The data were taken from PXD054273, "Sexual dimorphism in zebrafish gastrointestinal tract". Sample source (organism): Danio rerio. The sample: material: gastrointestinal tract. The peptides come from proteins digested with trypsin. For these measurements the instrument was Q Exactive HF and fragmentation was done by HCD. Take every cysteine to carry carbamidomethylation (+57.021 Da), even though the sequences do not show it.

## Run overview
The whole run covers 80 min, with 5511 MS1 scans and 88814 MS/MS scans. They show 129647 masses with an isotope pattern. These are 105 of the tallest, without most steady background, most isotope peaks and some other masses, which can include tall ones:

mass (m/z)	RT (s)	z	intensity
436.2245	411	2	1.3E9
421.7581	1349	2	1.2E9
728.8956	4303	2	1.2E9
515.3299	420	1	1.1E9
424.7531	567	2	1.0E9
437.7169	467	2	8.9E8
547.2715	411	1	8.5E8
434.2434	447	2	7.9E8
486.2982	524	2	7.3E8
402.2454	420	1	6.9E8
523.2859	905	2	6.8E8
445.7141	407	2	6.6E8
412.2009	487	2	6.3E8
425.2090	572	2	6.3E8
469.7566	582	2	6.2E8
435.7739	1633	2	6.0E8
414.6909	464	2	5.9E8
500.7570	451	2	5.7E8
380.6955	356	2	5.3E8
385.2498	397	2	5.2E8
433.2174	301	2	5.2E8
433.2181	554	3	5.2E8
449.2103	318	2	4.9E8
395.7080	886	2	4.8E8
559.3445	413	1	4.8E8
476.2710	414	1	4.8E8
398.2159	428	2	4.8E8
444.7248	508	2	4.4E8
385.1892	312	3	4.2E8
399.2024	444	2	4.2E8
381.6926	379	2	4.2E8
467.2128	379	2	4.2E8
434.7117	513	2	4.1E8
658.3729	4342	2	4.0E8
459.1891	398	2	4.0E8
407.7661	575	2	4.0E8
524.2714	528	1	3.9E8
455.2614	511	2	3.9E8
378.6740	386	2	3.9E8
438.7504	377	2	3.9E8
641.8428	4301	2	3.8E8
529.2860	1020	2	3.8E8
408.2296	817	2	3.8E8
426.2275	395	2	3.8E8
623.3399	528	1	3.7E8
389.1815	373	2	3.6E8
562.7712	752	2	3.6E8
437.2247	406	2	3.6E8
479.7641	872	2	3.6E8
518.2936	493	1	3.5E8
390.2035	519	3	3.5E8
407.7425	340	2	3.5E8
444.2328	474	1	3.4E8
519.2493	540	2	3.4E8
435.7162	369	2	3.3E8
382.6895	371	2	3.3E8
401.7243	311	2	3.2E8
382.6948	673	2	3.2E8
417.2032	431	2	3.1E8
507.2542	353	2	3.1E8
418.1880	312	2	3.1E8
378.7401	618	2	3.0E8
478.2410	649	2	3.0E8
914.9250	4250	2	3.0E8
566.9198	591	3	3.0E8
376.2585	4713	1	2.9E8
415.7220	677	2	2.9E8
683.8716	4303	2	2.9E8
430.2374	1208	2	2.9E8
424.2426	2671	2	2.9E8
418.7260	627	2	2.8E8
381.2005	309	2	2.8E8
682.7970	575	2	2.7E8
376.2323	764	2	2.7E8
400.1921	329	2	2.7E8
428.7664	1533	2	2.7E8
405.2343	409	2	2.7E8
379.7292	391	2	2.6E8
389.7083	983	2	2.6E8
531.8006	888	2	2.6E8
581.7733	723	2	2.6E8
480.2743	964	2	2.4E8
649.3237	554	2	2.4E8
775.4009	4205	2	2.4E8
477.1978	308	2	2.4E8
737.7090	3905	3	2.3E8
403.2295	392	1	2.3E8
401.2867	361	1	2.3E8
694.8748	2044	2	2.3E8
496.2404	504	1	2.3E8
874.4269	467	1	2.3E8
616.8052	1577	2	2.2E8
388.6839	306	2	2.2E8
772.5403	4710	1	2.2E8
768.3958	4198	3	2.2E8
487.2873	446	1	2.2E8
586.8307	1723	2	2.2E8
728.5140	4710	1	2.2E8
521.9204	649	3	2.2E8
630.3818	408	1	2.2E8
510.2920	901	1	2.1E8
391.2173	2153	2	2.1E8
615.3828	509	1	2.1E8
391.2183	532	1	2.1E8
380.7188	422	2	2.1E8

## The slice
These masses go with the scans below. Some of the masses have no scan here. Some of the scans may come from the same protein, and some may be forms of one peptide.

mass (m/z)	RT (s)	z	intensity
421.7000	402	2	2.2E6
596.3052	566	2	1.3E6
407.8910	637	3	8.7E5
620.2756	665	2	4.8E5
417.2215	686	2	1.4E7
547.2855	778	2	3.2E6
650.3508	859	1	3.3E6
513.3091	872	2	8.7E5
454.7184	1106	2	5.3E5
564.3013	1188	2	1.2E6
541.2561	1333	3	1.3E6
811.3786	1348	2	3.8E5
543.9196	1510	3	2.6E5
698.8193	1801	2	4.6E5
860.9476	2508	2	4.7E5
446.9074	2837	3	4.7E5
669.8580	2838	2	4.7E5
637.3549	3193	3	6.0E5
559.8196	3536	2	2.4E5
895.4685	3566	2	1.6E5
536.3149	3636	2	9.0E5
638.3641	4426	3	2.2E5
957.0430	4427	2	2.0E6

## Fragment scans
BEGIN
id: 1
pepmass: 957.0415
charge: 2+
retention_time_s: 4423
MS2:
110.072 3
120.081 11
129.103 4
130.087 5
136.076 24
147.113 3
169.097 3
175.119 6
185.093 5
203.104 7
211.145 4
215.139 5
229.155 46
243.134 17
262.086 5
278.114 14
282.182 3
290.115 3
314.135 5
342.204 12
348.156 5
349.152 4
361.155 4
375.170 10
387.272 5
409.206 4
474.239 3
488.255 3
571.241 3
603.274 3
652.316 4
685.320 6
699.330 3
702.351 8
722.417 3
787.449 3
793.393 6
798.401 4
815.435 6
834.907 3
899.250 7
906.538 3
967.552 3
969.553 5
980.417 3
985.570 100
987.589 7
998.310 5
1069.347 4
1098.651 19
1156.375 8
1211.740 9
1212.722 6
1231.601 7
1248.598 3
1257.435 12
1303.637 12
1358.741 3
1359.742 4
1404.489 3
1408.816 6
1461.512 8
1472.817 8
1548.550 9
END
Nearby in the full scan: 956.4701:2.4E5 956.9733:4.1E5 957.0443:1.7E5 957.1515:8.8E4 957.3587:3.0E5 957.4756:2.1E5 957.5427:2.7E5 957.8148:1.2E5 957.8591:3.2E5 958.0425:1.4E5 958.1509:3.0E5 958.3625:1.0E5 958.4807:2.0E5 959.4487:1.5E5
Best candidate: IEVVNM(+15.99)LIPTSVVDIVR
Posterior probability: 99%
Other candidates: none in contention
Source protein: Erlin-1 (erlin1, Q58EG2)
Fragment assignments: 175.119 y1, 215.139 a2, 243.134 b2, 342.204 b3, 361.155 internal VNM(+15.99), 375.170 internal NM(+15.99)L, 387.272 y3, 474.239 internal VNM(+15.99)L, 488.255 internal NM(+15.99)LI, 685.320 b6-NH3, 702.351 b6, 798.401 b7-NH3, 815.435 b7, 967.552 y9-H2O, 985.570 y9, 1098.651 y10, 1211.740 y11, 1408.816 y13-CH4SO, 1472.817 y13

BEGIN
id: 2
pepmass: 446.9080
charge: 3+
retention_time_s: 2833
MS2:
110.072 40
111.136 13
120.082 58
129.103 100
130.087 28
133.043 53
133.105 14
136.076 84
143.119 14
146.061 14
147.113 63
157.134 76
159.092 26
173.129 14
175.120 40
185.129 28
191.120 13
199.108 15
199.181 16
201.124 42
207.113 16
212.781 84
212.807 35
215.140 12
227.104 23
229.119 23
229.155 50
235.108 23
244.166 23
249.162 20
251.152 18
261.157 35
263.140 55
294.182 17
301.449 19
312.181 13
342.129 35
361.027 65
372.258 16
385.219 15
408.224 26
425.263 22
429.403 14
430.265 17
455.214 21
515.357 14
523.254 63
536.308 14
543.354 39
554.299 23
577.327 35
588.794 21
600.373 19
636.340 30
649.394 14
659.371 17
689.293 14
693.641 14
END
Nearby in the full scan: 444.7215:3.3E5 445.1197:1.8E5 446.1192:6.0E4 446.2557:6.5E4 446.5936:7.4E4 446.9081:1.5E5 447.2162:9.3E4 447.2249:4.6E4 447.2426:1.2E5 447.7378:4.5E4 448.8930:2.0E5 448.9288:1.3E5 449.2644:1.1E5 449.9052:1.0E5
Best candidate: KLSTLCIDFNK
Posterior probability: 99%
Other candidates: none in contention
Source protein: Thimet oligopeptidase isoform X1 (thop1, A0AC58GQ34)
Fragment assignments: 120.082 F immonium, 129.103 y1-H2O, 130.087 y1-NH3, 133.043 C(cam) immonium, 147.113 y1, 261.157 y2, 408.224 y3, 430.265 b4, 515.357 a5, 523.254 y4, 543.354 b5, 636.340 y5

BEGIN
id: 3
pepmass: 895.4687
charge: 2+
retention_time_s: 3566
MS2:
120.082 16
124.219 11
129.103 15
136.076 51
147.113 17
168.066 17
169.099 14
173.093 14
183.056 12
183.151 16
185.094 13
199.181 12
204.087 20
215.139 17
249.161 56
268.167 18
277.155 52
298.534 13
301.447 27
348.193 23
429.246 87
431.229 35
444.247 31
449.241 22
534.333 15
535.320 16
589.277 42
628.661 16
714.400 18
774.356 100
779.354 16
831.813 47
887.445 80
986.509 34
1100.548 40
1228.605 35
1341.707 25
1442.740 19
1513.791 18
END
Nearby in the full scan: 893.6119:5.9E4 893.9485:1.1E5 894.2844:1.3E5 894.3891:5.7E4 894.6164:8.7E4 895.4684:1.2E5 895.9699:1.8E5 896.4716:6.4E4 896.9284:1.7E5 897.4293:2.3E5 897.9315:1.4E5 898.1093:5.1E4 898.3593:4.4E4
Best candidate: YIATLQNVIGQCPGQK
Posterior probability: 99%
Other candidates: none in contention
Source protein: Prolyl endopeptidase isoform X1 (prep, A0AC58I311)
Fragment assignments: 129.103 y1-H2O, 136.076 Y immonium, 147.113 y1, 173.093 internal AT, 215.139 internal TL, 249.161 a2, 277.155 b2, 348.193 b3, 429.246 y4, 431.229 b4-H2O, 449.241 b4, 589.277 y5, 774.356 y7, 887.445 y8, 986.509 y9, 1100.548 y10, 1228.605 y11, 1341.707 y12, 1442.740 y13, 1513.791 y14

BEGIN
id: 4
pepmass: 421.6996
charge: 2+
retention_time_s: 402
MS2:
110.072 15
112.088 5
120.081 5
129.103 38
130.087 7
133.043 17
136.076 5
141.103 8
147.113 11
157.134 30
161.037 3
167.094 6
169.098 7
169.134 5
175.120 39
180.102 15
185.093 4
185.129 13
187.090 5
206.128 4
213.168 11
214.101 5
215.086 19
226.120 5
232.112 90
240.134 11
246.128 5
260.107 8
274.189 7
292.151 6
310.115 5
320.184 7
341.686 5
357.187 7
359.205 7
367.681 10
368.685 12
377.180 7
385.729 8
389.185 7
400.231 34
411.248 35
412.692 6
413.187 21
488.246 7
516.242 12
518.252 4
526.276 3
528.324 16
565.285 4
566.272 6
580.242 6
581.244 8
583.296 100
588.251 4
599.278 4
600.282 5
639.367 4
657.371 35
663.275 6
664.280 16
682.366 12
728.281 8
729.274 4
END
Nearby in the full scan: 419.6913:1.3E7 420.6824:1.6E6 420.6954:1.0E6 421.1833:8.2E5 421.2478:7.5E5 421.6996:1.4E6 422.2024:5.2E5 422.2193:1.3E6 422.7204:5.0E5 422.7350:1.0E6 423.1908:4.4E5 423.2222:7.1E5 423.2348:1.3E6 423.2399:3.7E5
Best candidate: CVGDHVR
Posterior probability: 99%
Other candidates: none in contention
Source protein: Lipase maturation factor 2a isoform X1 (lmf2a, A0AC58HUH5)
Fragment assignments: 110.072 H immonium, 112.088 R-NH3 immonium, 133.043 a1, 175.120 y1, 232.112 a2, 260.107 b2, 274.189 y2, 292.151 y5^2, 310.115 internal GDH, 341.686 y6^2, 411.248 y3, 412.692 parent-H2O^2, 413.187 parent-NH3^2, 526.276 y4, 565.285 y5-H2O, 566.272 y5-NH3, 583.296 y5, 682.366 y6

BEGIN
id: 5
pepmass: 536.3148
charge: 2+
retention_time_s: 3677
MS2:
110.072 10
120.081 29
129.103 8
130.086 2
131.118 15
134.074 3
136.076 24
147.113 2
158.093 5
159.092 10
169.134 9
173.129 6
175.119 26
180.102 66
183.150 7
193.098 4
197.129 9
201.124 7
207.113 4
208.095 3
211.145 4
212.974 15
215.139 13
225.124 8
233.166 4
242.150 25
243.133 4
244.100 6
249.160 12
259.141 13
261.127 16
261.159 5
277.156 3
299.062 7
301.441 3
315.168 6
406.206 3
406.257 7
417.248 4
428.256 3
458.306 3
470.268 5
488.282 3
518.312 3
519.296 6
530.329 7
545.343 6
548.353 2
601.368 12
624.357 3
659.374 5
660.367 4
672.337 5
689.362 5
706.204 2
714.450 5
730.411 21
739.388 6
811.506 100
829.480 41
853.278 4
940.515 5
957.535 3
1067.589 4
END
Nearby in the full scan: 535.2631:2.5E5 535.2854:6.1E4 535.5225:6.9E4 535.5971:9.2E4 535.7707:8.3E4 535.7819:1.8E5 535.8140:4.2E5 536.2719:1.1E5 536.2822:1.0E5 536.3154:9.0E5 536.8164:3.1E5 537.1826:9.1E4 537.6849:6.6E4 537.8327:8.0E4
Best candidate: LQVAELLER at M+1
Posterior probability: 99%
Other candidates: none in contention
Source protein: Aspartate--tRNA ligase, mitochondrial (dars2, E9QFP3)
Fragment assignments: 158.093 y1-NH3, 175.119 y1, 225.124 b2-NH3, 242.150 b2, 417.248 y3, 470.268 y8-H2O^2, 530.329 y4, 659.374 y5, 730.411 y6, 829.480 y7, 940.515 y8-NH3, 957.535 y8
Looks chimeric with: LM(+15.99)PILEAIR (2+), giving 261.127 b2, 488.282 y4, 601.368 y5, 714.450 y6, 811.506 y7

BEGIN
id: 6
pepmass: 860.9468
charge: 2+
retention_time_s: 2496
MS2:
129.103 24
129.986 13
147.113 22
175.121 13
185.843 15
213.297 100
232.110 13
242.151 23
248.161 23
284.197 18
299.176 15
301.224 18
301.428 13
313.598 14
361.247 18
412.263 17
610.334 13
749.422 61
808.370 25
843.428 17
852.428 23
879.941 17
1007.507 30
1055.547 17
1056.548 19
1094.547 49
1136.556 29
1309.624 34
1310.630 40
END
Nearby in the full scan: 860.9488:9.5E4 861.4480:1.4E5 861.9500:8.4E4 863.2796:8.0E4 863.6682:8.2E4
Best candidate: LGLQSQSGSNPYQITK
Posterior probability: 99%
Other candidates: none in contention
Source protein: Uncharacterized protein LOC641564 precursor (zgc:123295, A0A8M1N826)
Fragment assignments: 129.103 y1-H2O, 147.113 y1, 242.151 internal LQ, 248.161 y2, 284.197 b3, 361.247 y3, 749.422 y6, 852.428 parent-NH3^2, 1007.507 y9, 1094.547 y10

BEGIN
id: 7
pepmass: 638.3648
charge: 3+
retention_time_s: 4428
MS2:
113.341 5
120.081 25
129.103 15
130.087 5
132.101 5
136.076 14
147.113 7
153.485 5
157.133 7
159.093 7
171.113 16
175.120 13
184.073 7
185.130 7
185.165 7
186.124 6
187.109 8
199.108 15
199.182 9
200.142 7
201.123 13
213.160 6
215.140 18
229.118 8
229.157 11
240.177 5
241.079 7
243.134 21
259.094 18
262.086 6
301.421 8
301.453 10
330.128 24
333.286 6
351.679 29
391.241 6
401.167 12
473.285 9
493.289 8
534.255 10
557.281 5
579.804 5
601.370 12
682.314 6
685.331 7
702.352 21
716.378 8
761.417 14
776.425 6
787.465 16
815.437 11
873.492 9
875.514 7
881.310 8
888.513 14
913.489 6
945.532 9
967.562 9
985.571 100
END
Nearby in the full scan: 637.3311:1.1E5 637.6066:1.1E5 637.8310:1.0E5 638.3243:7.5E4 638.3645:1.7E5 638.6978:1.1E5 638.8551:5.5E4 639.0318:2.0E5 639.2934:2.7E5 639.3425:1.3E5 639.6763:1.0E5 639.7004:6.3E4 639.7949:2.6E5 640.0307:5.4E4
The same neutral mass as scan 1, in a different charge state and at about the same time. Recurring here: that scan's b2, b6, b7, y1 and y9.
Best candidate: IEVVNM(+15.99)LIPTSVVDIVR
Posterior probability: 99%
Other candidates: none in contention
Source protein: Erlin-1 (erlin1, Q58EG2)
Fragment assignments: 175.120 y1, 215.140 a2, 243.134 b2, 493.289 y9^2, 601.370 y5, 685.331 b6-NH3, 702.352 b6, 787.465 y7, 815.437 b7, 888.513 y8, 967.562 y9-H2O, 985.571 y9

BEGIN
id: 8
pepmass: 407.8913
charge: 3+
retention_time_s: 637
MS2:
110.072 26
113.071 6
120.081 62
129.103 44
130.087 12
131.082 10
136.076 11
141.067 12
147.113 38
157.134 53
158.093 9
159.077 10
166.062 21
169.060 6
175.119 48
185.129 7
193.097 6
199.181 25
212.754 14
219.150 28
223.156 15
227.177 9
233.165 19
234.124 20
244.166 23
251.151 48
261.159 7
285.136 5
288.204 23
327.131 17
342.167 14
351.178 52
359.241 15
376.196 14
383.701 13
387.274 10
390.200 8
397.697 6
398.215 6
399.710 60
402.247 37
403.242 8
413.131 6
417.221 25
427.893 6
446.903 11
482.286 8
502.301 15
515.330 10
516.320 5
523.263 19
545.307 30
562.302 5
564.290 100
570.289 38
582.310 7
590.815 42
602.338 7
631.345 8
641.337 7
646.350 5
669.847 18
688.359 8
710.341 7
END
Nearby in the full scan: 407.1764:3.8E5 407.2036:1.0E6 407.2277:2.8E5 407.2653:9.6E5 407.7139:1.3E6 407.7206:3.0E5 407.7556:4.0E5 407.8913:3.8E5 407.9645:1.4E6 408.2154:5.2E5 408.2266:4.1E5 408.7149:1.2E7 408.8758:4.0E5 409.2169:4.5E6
Best candidate: KKLEEAFNSR
Posterior probability: 90%
Other candidates: none in contention
Source protein: Thimet oligopeptidase isoform X1 (thop1, A0AC58GQ34)
Fragment assignments: 120.081 F immonium, 129.103 b2^2, 158.093 y1-NH3, 175.119 y1, 376.196 y3, 523.263 y4

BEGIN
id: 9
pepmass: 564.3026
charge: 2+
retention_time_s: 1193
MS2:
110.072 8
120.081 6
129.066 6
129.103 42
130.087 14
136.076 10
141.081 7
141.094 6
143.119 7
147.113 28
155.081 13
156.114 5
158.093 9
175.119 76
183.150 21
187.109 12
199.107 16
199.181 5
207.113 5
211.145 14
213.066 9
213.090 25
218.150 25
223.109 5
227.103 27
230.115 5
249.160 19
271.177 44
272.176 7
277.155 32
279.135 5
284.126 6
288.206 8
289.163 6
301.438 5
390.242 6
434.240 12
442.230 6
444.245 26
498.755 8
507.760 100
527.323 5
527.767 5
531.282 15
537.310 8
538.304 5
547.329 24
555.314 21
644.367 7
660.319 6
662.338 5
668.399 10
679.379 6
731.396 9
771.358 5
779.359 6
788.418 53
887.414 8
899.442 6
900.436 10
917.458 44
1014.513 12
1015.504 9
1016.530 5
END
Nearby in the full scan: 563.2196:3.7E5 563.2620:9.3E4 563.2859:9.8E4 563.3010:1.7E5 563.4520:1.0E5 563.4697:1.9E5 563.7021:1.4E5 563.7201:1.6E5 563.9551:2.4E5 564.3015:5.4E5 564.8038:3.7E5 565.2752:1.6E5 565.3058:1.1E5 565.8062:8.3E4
Best candidate: LPEGSLSPEAK
Posterior probability: 99%
Other candidates: none in contention
Source protein: Thimet oligopeptidase isoform X1 (thop1, A0AC58GQ34)
Fragment assignments: 129.103 y1-H2O, 130.087 y1-NH3, 147.113 y1, 183.150 a2, 211.145 b2, 218.150 y2, 284.126 internal PEG, 444.245 y4, 498.755 y10-H2O^2, 507.760 y10^2, 531.282 y5, 644.367 y6, 731.396 y7, 788.418 y8, 899.442 y9-H2O, 900.436 y9-NH3, 917.458 y9, 1014.513 y10

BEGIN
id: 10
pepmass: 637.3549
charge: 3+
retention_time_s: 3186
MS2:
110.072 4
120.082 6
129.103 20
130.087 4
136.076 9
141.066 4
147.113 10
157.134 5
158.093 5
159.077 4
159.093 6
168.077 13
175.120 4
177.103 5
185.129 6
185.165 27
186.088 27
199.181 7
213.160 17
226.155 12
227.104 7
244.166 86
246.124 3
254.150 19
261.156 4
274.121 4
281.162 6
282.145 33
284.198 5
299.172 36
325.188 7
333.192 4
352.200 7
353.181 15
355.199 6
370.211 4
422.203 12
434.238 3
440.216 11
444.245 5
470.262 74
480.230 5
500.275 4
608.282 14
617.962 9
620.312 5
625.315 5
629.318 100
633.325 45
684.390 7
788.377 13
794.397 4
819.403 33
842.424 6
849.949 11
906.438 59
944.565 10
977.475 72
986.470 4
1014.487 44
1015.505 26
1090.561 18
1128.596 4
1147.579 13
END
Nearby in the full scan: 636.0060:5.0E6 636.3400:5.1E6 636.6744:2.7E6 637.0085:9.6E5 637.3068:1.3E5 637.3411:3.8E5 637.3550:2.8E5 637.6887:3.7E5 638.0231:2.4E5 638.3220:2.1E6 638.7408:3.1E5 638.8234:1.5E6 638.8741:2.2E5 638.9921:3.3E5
Best candidate: IVALEEKLPEGSLSPEAK
Posterior probability: 60%
Other candidates: none in contention
Source protein: Thimet oligopeptidase isoform X1 (thop1, A0AC58GQ34), if the peptide is right
Fragment assignments: 129.103 y1-H2O, 130.087 y1-NH3, 147.113 y1, 185.165 a2, 213.160 b2, 284.198 b3, 444.245 y4
Looks chimeric with: QGIASWYPEPK (2+), giving 186.088 b2, 244.166 y2, 299.172 b3, 370.211 b4, 470.262 y4, 633.325 y5, 819.403 y6, 906.438 y7, 977.475 y8, 1090.561 y9, 1147.579 y10

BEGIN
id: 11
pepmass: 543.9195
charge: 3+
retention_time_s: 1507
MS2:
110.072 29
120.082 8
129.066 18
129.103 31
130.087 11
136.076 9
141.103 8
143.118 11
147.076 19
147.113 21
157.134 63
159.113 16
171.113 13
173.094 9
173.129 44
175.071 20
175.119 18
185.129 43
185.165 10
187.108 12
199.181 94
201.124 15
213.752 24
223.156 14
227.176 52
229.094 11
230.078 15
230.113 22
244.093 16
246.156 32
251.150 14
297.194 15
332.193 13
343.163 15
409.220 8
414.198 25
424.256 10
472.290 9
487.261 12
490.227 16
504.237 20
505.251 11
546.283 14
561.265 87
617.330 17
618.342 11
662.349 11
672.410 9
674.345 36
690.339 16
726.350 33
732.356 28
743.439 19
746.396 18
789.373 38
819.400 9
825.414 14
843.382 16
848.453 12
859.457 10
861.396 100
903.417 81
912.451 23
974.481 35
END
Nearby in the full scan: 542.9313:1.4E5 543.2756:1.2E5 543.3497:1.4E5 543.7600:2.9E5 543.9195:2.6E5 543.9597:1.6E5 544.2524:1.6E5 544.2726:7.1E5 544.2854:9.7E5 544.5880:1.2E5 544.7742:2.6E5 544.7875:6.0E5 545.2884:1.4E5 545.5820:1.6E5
Best candidate: HLNEDTTCLHFSR
Posterior probability: 90%
Other candidates: none in contention
Source protein: Thimet oligopeptidase isoform X1 (thop1, A0AC58GQ34)
Fragment assignments: 110.072 H immonium, 120.082 F immonium, 175.119 y1, 223.156 a2, 251.150 b2, 409.220 y3, 546.283 y4, 819.400 y6, 903.417 y7-NH3
Looks chimeric with: ALNDLAEDAR (2+), giving 185.129 b2, 246.156 y2, 414.198 b4, 490.227 y4, 561.265 y5, 674.345 y6, 789.373 y7

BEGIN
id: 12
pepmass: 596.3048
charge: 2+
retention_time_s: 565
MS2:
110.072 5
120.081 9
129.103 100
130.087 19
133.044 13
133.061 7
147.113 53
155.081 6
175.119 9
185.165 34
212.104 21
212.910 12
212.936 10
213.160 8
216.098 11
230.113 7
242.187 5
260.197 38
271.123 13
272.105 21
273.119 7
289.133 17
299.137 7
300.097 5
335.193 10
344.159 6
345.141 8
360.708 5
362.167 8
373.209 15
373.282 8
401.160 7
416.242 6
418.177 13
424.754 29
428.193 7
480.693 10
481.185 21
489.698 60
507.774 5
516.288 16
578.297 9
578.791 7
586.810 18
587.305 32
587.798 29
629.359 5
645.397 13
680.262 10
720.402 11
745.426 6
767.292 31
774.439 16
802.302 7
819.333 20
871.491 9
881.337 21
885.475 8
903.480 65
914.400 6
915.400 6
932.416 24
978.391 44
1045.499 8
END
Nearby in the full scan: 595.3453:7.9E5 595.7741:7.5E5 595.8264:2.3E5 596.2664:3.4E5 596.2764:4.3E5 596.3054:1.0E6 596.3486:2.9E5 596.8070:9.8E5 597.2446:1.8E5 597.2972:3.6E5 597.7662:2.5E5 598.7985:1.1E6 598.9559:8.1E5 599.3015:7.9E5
Best candidate: CKEENSAILK
Posterior probability: 99%
Other candidates: none in contention
Source protein: Thimet oligopeptidase isoform X1 (thop1, A0AC58GQ34)
Fragment assignments: 129.103 y1-H2O, 130.087 y1-NH3, 133.044 a1, 147.113 y1, 242.187 y2-H2O, 260.197 y2, 271.123 b2-H2O, 272.105 b2-NH3, 273.119 internal NSA, 289.133 b2, 373.282 y3, 401.160 b7-H2O^2, 418.177 b3, 507.774 y9-NH3^2, 516.288 y9^2, 587.305 parent-H2O^2, 587.798 parent-NH3^2, 645.397 y6, 774.439 y7, 802.302 b7-NH3, 819.333 b7, 885.475 y8-H2O, 903.480 y8, 914.400 b8-H2O, 915.400 b8-NH3, 932.416 b8, 1045.499 b9
Looks chimeric with: VIPNSGCQCR (2+), giving 175.119 y1, 213.160 b2, 680.262 y5, 767.292 y6, 881.337 y7, 978.391 y8

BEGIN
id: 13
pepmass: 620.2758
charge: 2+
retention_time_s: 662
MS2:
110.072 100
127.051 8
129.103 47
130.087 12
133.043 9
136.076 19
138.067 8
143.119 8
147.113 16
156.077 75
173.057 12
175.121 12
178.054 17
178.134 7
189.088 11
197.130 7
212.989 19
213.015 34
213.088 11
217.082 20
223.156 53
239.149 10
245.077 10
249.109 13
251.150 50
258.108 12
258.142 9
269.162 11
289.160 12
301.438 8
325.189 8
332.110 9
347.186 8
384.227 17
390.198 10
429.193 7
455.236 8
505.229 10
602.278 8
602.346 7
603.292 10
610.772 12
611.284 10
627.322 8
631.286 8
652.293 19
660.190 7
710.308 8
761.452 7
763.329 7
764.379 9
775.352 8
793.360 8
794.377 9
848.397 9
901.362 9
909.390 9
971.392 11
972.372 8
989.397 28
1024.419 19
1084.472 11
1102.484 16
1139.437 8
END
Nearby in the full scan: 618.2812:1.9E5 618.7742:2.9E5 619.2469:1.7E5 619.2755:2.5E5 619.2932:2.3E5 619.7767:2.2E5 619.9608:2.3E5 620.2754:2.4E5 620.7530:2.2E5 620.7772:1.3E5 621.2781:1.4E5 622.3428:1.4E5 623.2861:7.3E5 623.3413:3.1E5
Against scan 11, the neutral mass is about 390.20 Da lighter. Shared peaks include scan 11's b2. Moved by the same mass: that scan's y4 to 156.077 (y1 here), y6 to 429.193 (y3 here).
Best candidate: HLNEDTTCLH
Posterior probability: 99%
Other candidates: none in contention
Source protein: Thimet oligopeptidase isoform X1 (thop1, A0AC58GQ34)
Fragment assignments: 110.072 H immonium, 133.043 C(cam) immonium, 138.067 y1-H2O, 156.077 y1, 189.088 internal DT-CO, 217.082 internal DT, 223.156 a2, 245.077 internal ED, 251.150 b2, 269.162 y2, 347.186 b3-H2O, 429.193 y3, 631.286 y5, 710.308 b6, 793.360 b7-H2O, 971.392 b8, 972.372 y8-NH3, 989.397 y8, 1084.472 b9, 1102.484 y9

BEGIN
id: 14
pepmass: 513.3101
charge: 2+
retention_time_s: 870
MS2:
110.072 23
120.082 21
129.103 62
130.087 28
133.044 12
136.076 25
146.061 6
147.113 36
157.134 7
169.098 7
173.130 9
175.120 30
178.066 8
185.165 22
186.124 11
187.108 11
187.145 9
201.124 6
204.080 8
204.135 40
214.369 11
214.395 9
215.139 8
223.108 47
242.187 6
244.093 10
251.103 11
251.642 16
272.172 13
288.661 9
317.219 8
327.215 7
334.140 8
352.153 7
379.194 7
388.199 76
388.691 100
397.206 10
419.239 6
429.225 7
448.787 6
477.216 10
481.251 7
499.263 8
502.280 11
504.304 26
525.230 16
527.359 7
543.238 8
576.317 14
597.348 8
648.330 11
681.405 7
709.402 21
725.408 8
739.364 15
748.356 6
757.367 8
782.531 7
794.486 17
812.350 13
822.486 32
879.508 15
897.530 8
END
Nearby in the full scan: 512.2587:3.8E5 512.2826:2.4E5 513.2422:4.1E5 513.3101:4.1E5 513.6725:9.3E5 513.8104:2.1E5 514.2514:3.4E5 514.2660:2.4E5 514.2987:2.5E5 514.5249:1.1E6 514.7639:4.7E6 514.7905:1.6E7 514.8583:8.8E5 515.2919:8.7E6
Best candidate: ENVRPLLGK
Posterior probability: 99%
Other candidates: none in contention
Source protein: Aspartate--tRNA ligase, mitochondrial (dars2, E9QFP3)
Fragment assignments: 129.103 y1-H2O, 130.087 y1-NH3, 147.113 y1, 186.124 y2-H2O, 187.108 y2-NH3, 204.135 y2, 244.093 b2, 317.219 y3, 448.787 y8^2, 481.251 b4-H2O, 499.263 b4, 504.304 parent-H2O^2, 527.359 y5, 681.405 a6, 709.402 b6, 782.531 y7, 794.486 a7, 822.486 b7, 879.508 b8

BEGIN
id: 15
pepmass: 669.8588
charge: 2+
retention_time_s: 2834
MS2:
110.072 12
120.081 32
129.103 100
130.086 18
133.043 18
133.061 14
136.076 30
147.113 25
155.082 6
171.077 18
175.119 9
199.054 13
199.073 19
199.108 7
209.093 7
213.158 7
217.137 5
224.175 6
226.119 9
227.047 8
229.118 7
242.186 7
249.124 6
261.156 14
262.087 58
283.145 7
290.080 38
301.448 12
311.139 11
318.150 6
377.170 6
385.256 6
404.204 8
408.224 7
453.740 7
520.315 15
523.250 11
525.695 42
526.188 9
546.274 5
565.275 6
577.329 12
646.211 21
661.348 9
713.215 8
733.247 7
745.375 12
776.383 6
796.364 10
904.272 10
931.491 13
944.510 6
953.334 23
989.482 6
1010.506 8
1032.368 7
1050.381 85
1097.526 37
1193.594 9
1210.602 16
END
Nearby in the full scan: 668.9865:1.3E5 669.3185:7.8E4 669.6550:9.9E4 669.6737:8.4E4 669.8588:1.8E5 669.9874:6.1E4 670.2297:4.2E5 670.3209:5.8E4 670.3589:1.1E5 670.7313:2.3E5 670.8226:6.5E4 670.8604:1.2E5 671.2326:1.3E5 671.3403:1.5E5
The same neutral mass as scan 2, at another charge and at about the same time. The peaks in common include scan 2's y1, y2, y3 and y4.
Best candidate: KLSTLCIDFNK
Posterior probability: 99%
Other candidates: none in contention
Source protein: Thimet oligopeptidase isoform X1 (thop1, A0AC58GQ34)
Fragment assignments: 120.081 F immonium, 129.103 y1-H2O, 130.086 y1-NH3, 133.043 C(cam) immonium, 147.113 y1, 224.175 b2-H2O, 242.186 b2, 261.156 y2, 408.224 y3, 523.250 y4, 661.348 parent-NH3^2, 796.364 y6, 931.491 b8, 1010.506 y8, 1097.526 y9, 1193.594 y10-NH3, 1210.602 y10

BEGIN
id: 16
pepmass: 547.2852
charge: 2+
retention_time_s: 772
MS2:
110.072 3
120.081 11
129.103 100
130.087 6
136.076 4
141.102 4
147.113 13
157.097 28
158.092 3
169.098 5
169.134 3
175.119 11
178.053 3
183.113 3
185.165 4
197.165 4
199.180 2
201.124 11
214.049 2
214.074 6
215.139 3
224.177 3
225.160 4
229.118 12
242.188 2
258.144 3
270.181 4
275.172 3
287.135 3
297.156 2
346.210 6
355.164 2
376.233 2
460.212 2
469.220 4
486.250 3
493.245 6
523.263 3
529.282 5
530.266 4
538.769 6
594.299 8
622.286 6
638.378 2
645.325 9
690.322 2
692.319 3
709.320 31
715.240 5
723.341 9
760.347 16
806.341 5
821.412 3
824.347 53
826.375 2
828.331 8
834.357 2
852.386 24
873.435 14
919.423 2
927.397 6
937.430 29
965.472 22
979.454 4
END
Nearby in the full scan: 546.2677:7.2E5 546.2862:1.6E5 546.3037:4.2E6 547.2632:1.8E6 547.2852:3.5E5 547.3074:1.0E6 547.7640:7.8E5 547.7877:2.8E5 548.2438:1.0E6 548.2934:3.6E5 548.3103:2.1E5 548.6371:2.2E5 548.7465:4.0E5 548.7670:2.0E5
Best candidate: KLEEAFNSR
Posterior probability: 99%
Other candidates: none in contention
Source protein: Thimet oligopeptidase isoform X1 (thop1, A0AC58GQ34)
Fragment assignments: 120.081 F immonium, 158.092 y1-NH3, 175.119 y1, 224.177 b2-H2O, 225.160 b2-NH3, 242.188 b2, 523.263 y4, 538.769 parent-NH3^2, 594.299 y5, 723.341 y6, 852.386 y7, 965.472 y8

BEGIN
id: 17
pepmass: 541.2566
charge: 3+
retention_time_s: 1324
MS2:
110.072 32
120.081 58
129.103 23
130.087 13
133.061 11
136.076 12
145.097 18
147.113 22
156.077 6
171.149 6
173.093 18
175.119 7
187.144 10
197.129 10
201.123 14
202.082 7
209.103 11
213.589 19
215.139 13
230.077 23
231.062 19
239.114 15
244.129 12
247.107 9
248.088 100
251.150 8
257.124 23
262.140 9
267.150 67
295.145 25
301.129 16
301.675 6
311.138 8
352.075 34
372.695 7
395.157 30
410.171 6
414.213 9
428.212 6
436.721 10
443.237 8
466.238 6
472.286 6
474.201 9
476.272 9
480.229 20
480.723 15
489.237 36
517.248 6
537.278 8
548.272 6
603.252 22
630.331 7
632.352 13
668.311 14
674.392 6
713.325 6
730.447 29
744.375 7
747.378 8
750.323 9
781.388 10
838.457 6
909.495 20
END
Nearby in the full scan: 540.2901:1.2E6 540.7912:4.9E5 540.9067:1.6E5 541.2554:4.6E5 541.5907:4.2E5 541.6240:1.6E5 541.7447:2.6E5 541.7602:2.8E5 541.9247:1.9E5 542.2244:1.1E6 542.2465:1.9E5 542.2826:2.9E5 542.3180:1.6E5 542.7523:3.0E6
Best candidate: IHHELNQFCSVHT
Posterior probability: 90%
Other candidates: none in contention
Source protein: Erlin-1 (erlin1, Q58EG2)
Fragment assignments: 110.072 H immonium, 120.081 F immonium, 239.114 y2-H2O, 251.150 b2, 257.124 y2, 372.695 b6^2, 428.212 b7-NH3^2, 436.721 b7^2, 517.248 b4, 603.252 y5, 630.331 b5, 744.375 b6, 750.323 y6

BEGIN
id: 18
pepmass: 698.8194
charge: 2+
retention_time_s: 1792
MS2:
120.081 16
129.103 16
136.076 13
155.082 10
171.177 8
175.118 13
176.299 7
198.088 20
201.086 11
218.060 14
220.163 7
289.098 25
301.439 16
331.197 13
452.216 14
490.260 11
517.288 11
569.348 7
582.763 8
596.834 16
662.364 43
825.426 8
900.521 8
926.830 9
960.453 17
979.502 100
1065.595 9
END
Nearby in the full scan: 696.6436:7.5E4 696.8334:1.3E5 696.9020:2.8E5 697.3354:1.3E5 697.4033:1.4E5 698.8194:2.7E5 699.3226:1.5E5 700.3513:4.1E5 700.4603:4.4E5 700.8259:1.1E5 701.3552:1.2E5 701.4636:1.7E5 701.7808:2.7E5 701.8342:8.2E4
Best candidate: GCAEPGYPGVYAR
Posterior probability: 99%
Other candidates: none in contention
Source protein: Uncharacterized protein LOC641564 precursor (zgc:123295, A0A8M1N826)
Fragment assignments: 136.076 Y immonium, 155.082 internal PG, 175.118 y1, 201.086 internal AE, 218.060 b2, 289.098 b3, 490.260 y9^2, 662.364 y6, 825.426 y7, 979.502 y9

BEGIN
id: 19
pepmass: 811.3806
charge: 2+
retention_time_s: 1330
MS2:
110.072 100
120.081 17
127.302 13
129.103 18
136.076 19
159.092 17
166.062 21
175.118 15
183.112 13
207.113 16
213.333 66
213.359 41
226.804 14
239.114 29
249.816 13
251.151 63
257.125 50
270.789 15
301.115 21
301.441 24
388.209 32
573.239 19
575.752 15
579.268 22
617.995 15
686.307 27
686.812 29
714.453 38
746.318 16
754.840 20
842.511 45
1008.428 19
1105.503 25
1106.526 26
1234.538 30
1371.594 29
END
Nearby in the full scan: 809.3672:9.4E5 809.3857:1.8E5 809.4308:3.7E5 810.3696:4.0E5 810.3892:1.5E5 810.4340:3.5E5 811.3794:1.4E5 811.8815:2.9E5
Best candidate: IHHELNQFCSVHT
Posterior probability: 90%
Other candidates: none in contention
Source protein: Erlin-1 (erlin1, Q58EG2)
Fragment assignments: 110.072 H immonium, 120.081 F immonium, 239.114 y2-H2O, 251.151 b2, 257.125 y2, 388.209 b3, 686.307 y11^2, 686.812 y11^2 iso1, 746.318 y12-NH3^2, 754.840 y12^2, 1105.503 y9, 1234.538 y10, 1371.594 y11

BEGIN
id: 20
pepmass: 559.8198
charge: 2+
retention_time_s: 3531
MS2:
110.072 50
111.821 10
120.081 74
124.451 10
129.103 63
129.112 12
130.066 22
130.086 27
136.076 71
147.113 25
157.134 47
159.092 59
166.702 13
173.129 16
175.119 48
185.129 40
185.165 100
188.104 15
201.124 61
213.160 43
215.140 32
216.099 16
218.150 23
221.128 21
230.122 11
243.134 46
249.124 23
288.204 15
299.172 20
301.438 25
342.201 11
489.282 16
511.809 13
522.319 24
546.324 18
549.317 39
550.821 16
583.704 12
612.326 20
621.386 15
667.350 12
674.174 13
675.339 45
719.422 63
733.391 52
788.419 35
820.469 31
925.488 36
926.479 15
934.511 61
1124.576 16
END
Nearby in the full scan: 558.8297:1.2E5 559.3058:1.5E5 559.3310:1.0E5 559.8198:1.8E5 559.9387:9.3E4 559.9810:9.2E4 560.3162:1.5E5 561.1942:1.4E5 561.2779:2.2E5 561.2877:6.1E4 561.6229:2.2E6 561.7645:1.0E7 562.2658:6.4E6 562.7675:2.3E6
Best candidate: LANTGLFNLR
Posterior probability: 99%
Other candidates: none in contention
Source protein: Thimet oligopeptidase isoform X1 (thop1, A0AC58GQ34)
Fragment assignments: 120.081 F immonium, 157.134 a2, 175.119 y1, 185.129 b2, 288.204 y2, 299.172 b3, 549.317 y4, 719.422 y6, 820.469 y7, 934.511 y8

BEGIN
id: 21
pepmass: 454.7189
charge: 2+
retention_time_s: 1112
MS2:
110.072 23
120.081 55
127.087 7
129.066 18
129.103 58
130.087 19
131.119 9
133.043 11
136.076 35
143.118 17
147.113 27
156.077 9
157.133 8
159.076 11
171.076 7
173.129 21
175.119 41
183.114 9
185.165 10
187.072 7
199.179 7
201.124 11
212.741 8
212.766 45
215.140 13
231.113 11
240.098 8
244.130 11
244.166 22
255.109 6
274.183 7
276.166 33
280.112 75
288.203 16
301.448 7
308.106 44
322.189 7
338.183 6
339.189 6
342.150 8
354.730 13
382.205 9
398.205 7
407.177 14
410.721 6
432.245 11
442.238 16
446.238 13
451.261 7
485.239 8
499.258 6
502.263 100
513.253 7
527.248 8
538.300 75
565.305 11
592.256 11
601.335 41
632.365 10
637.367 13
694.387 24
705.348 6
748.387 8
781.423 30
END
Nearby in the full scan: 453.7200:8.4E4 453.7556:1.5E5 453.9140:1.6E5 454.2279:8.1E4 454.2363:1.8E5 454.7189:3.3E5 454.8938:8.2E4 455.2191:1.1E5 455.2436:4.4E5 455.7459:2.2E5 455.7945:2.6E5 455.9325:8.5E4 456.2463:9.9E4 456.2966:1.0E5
Best candidate: CFVPETR
Posterior probability: 95%
Other candidates: none in contention
Source protein: Thimet oligopeptidase isoform X1 (thop1, A0AC58GQ34)
Fragment assignments: 120.081 F immonium, 133.043 a1, 175.119 y1, 276.166 y2, 280.112 a2, 308.106 b2, 407.177 b3, 485.239 y4-NH3, 502.263 y4, 601.335 y5, 748.387 y6

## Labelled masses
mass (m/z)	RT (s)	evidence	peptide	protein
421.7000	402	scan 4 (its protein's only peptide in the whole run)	CVGDHVR	lmf2a (rests on one peptide)
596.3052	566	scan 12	CKEENSAILK	thop1
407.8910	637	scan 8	KKLEEAFNSR	thop1
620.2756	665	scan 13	HLNEDTTCLH	thop1
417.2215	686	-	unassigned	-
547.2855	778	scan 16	KLEEAFNSR	thop1
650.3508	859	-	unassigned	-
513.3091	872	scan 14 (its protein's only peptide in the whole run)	ENVRPLLGK	dars2 (rests on one peptide)
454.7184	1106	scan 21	CFVPETR	thop1
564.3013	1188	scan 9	LPEGSLSPEAK	thop1
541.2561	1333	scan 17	IHHELNQFCSVHT	erlin1
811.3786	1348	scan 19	IHHELNQFCSVHT	erlin1
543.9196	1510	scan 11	HLNEDTTCLHFSR	thop1
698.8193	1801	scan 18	GCAEPGYPGVYAR	Uncharacterized protein LOC641564 precursor (A0A8M1N826)
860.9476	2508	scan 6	LGLQSQSGSNPYQITK	Uncharacterized protein LOC641564 precursor (A0A8M1N826)
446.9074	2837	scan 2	KLSTLCIDFNK	thop1
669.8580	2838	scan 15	KLSTLCIDFNK	thop1
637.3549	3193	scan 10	IVALEEKLPEGSLSPEAK (uncertain)	thop1, if the peptide is right
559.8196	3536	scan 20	LANTGLFNLR	thop1
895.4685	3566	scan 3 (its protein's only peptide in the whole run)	YIATLQNVIGQCPGQK	prep (rests on one peptide)
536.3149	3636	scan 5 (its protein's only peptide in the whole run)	LQVAELLER at M+1	dars2 (rests on one peptide)
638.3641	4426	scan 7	IEVVNM(+15.99)LIPTSVVDIVR	erlin1
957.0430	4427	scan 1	IEVVNM(+15.99)LIPTSVVDIVR	erlin1

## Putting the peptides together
- Scans 1, 7, 17 and 19: 2 peptides of Erlin-1 (erlin1, Q58EG2). These scans cover residues 89-105 and 120-132 of its 342 residues.
- Scans 2, 8, 9, 11, 12, 13, 15, 16, 20 and 21: 9 peptides of Thimet oligopeptidase isoform X1 (thop1, A0AC58GQ34). These scans cover residues 147-157, 188-211, 249-275 and 562-571 of its 707 residues. Scan 10 may belong here too.
- Scans 5 and 14: 2 peptides of Aspartate--tRNA ligase, mitochondrial (dars2, E9QFP3). These scans cover residues 467-475 and 478-486 of its 660 residues.
- Scans 6 and 18: 2 peptides of Uncharacterized protein LOC641564 precursor (zgc:123295, A0A8M1N826). These scans cover residues 91-106 and 244-256 of its 310 residues.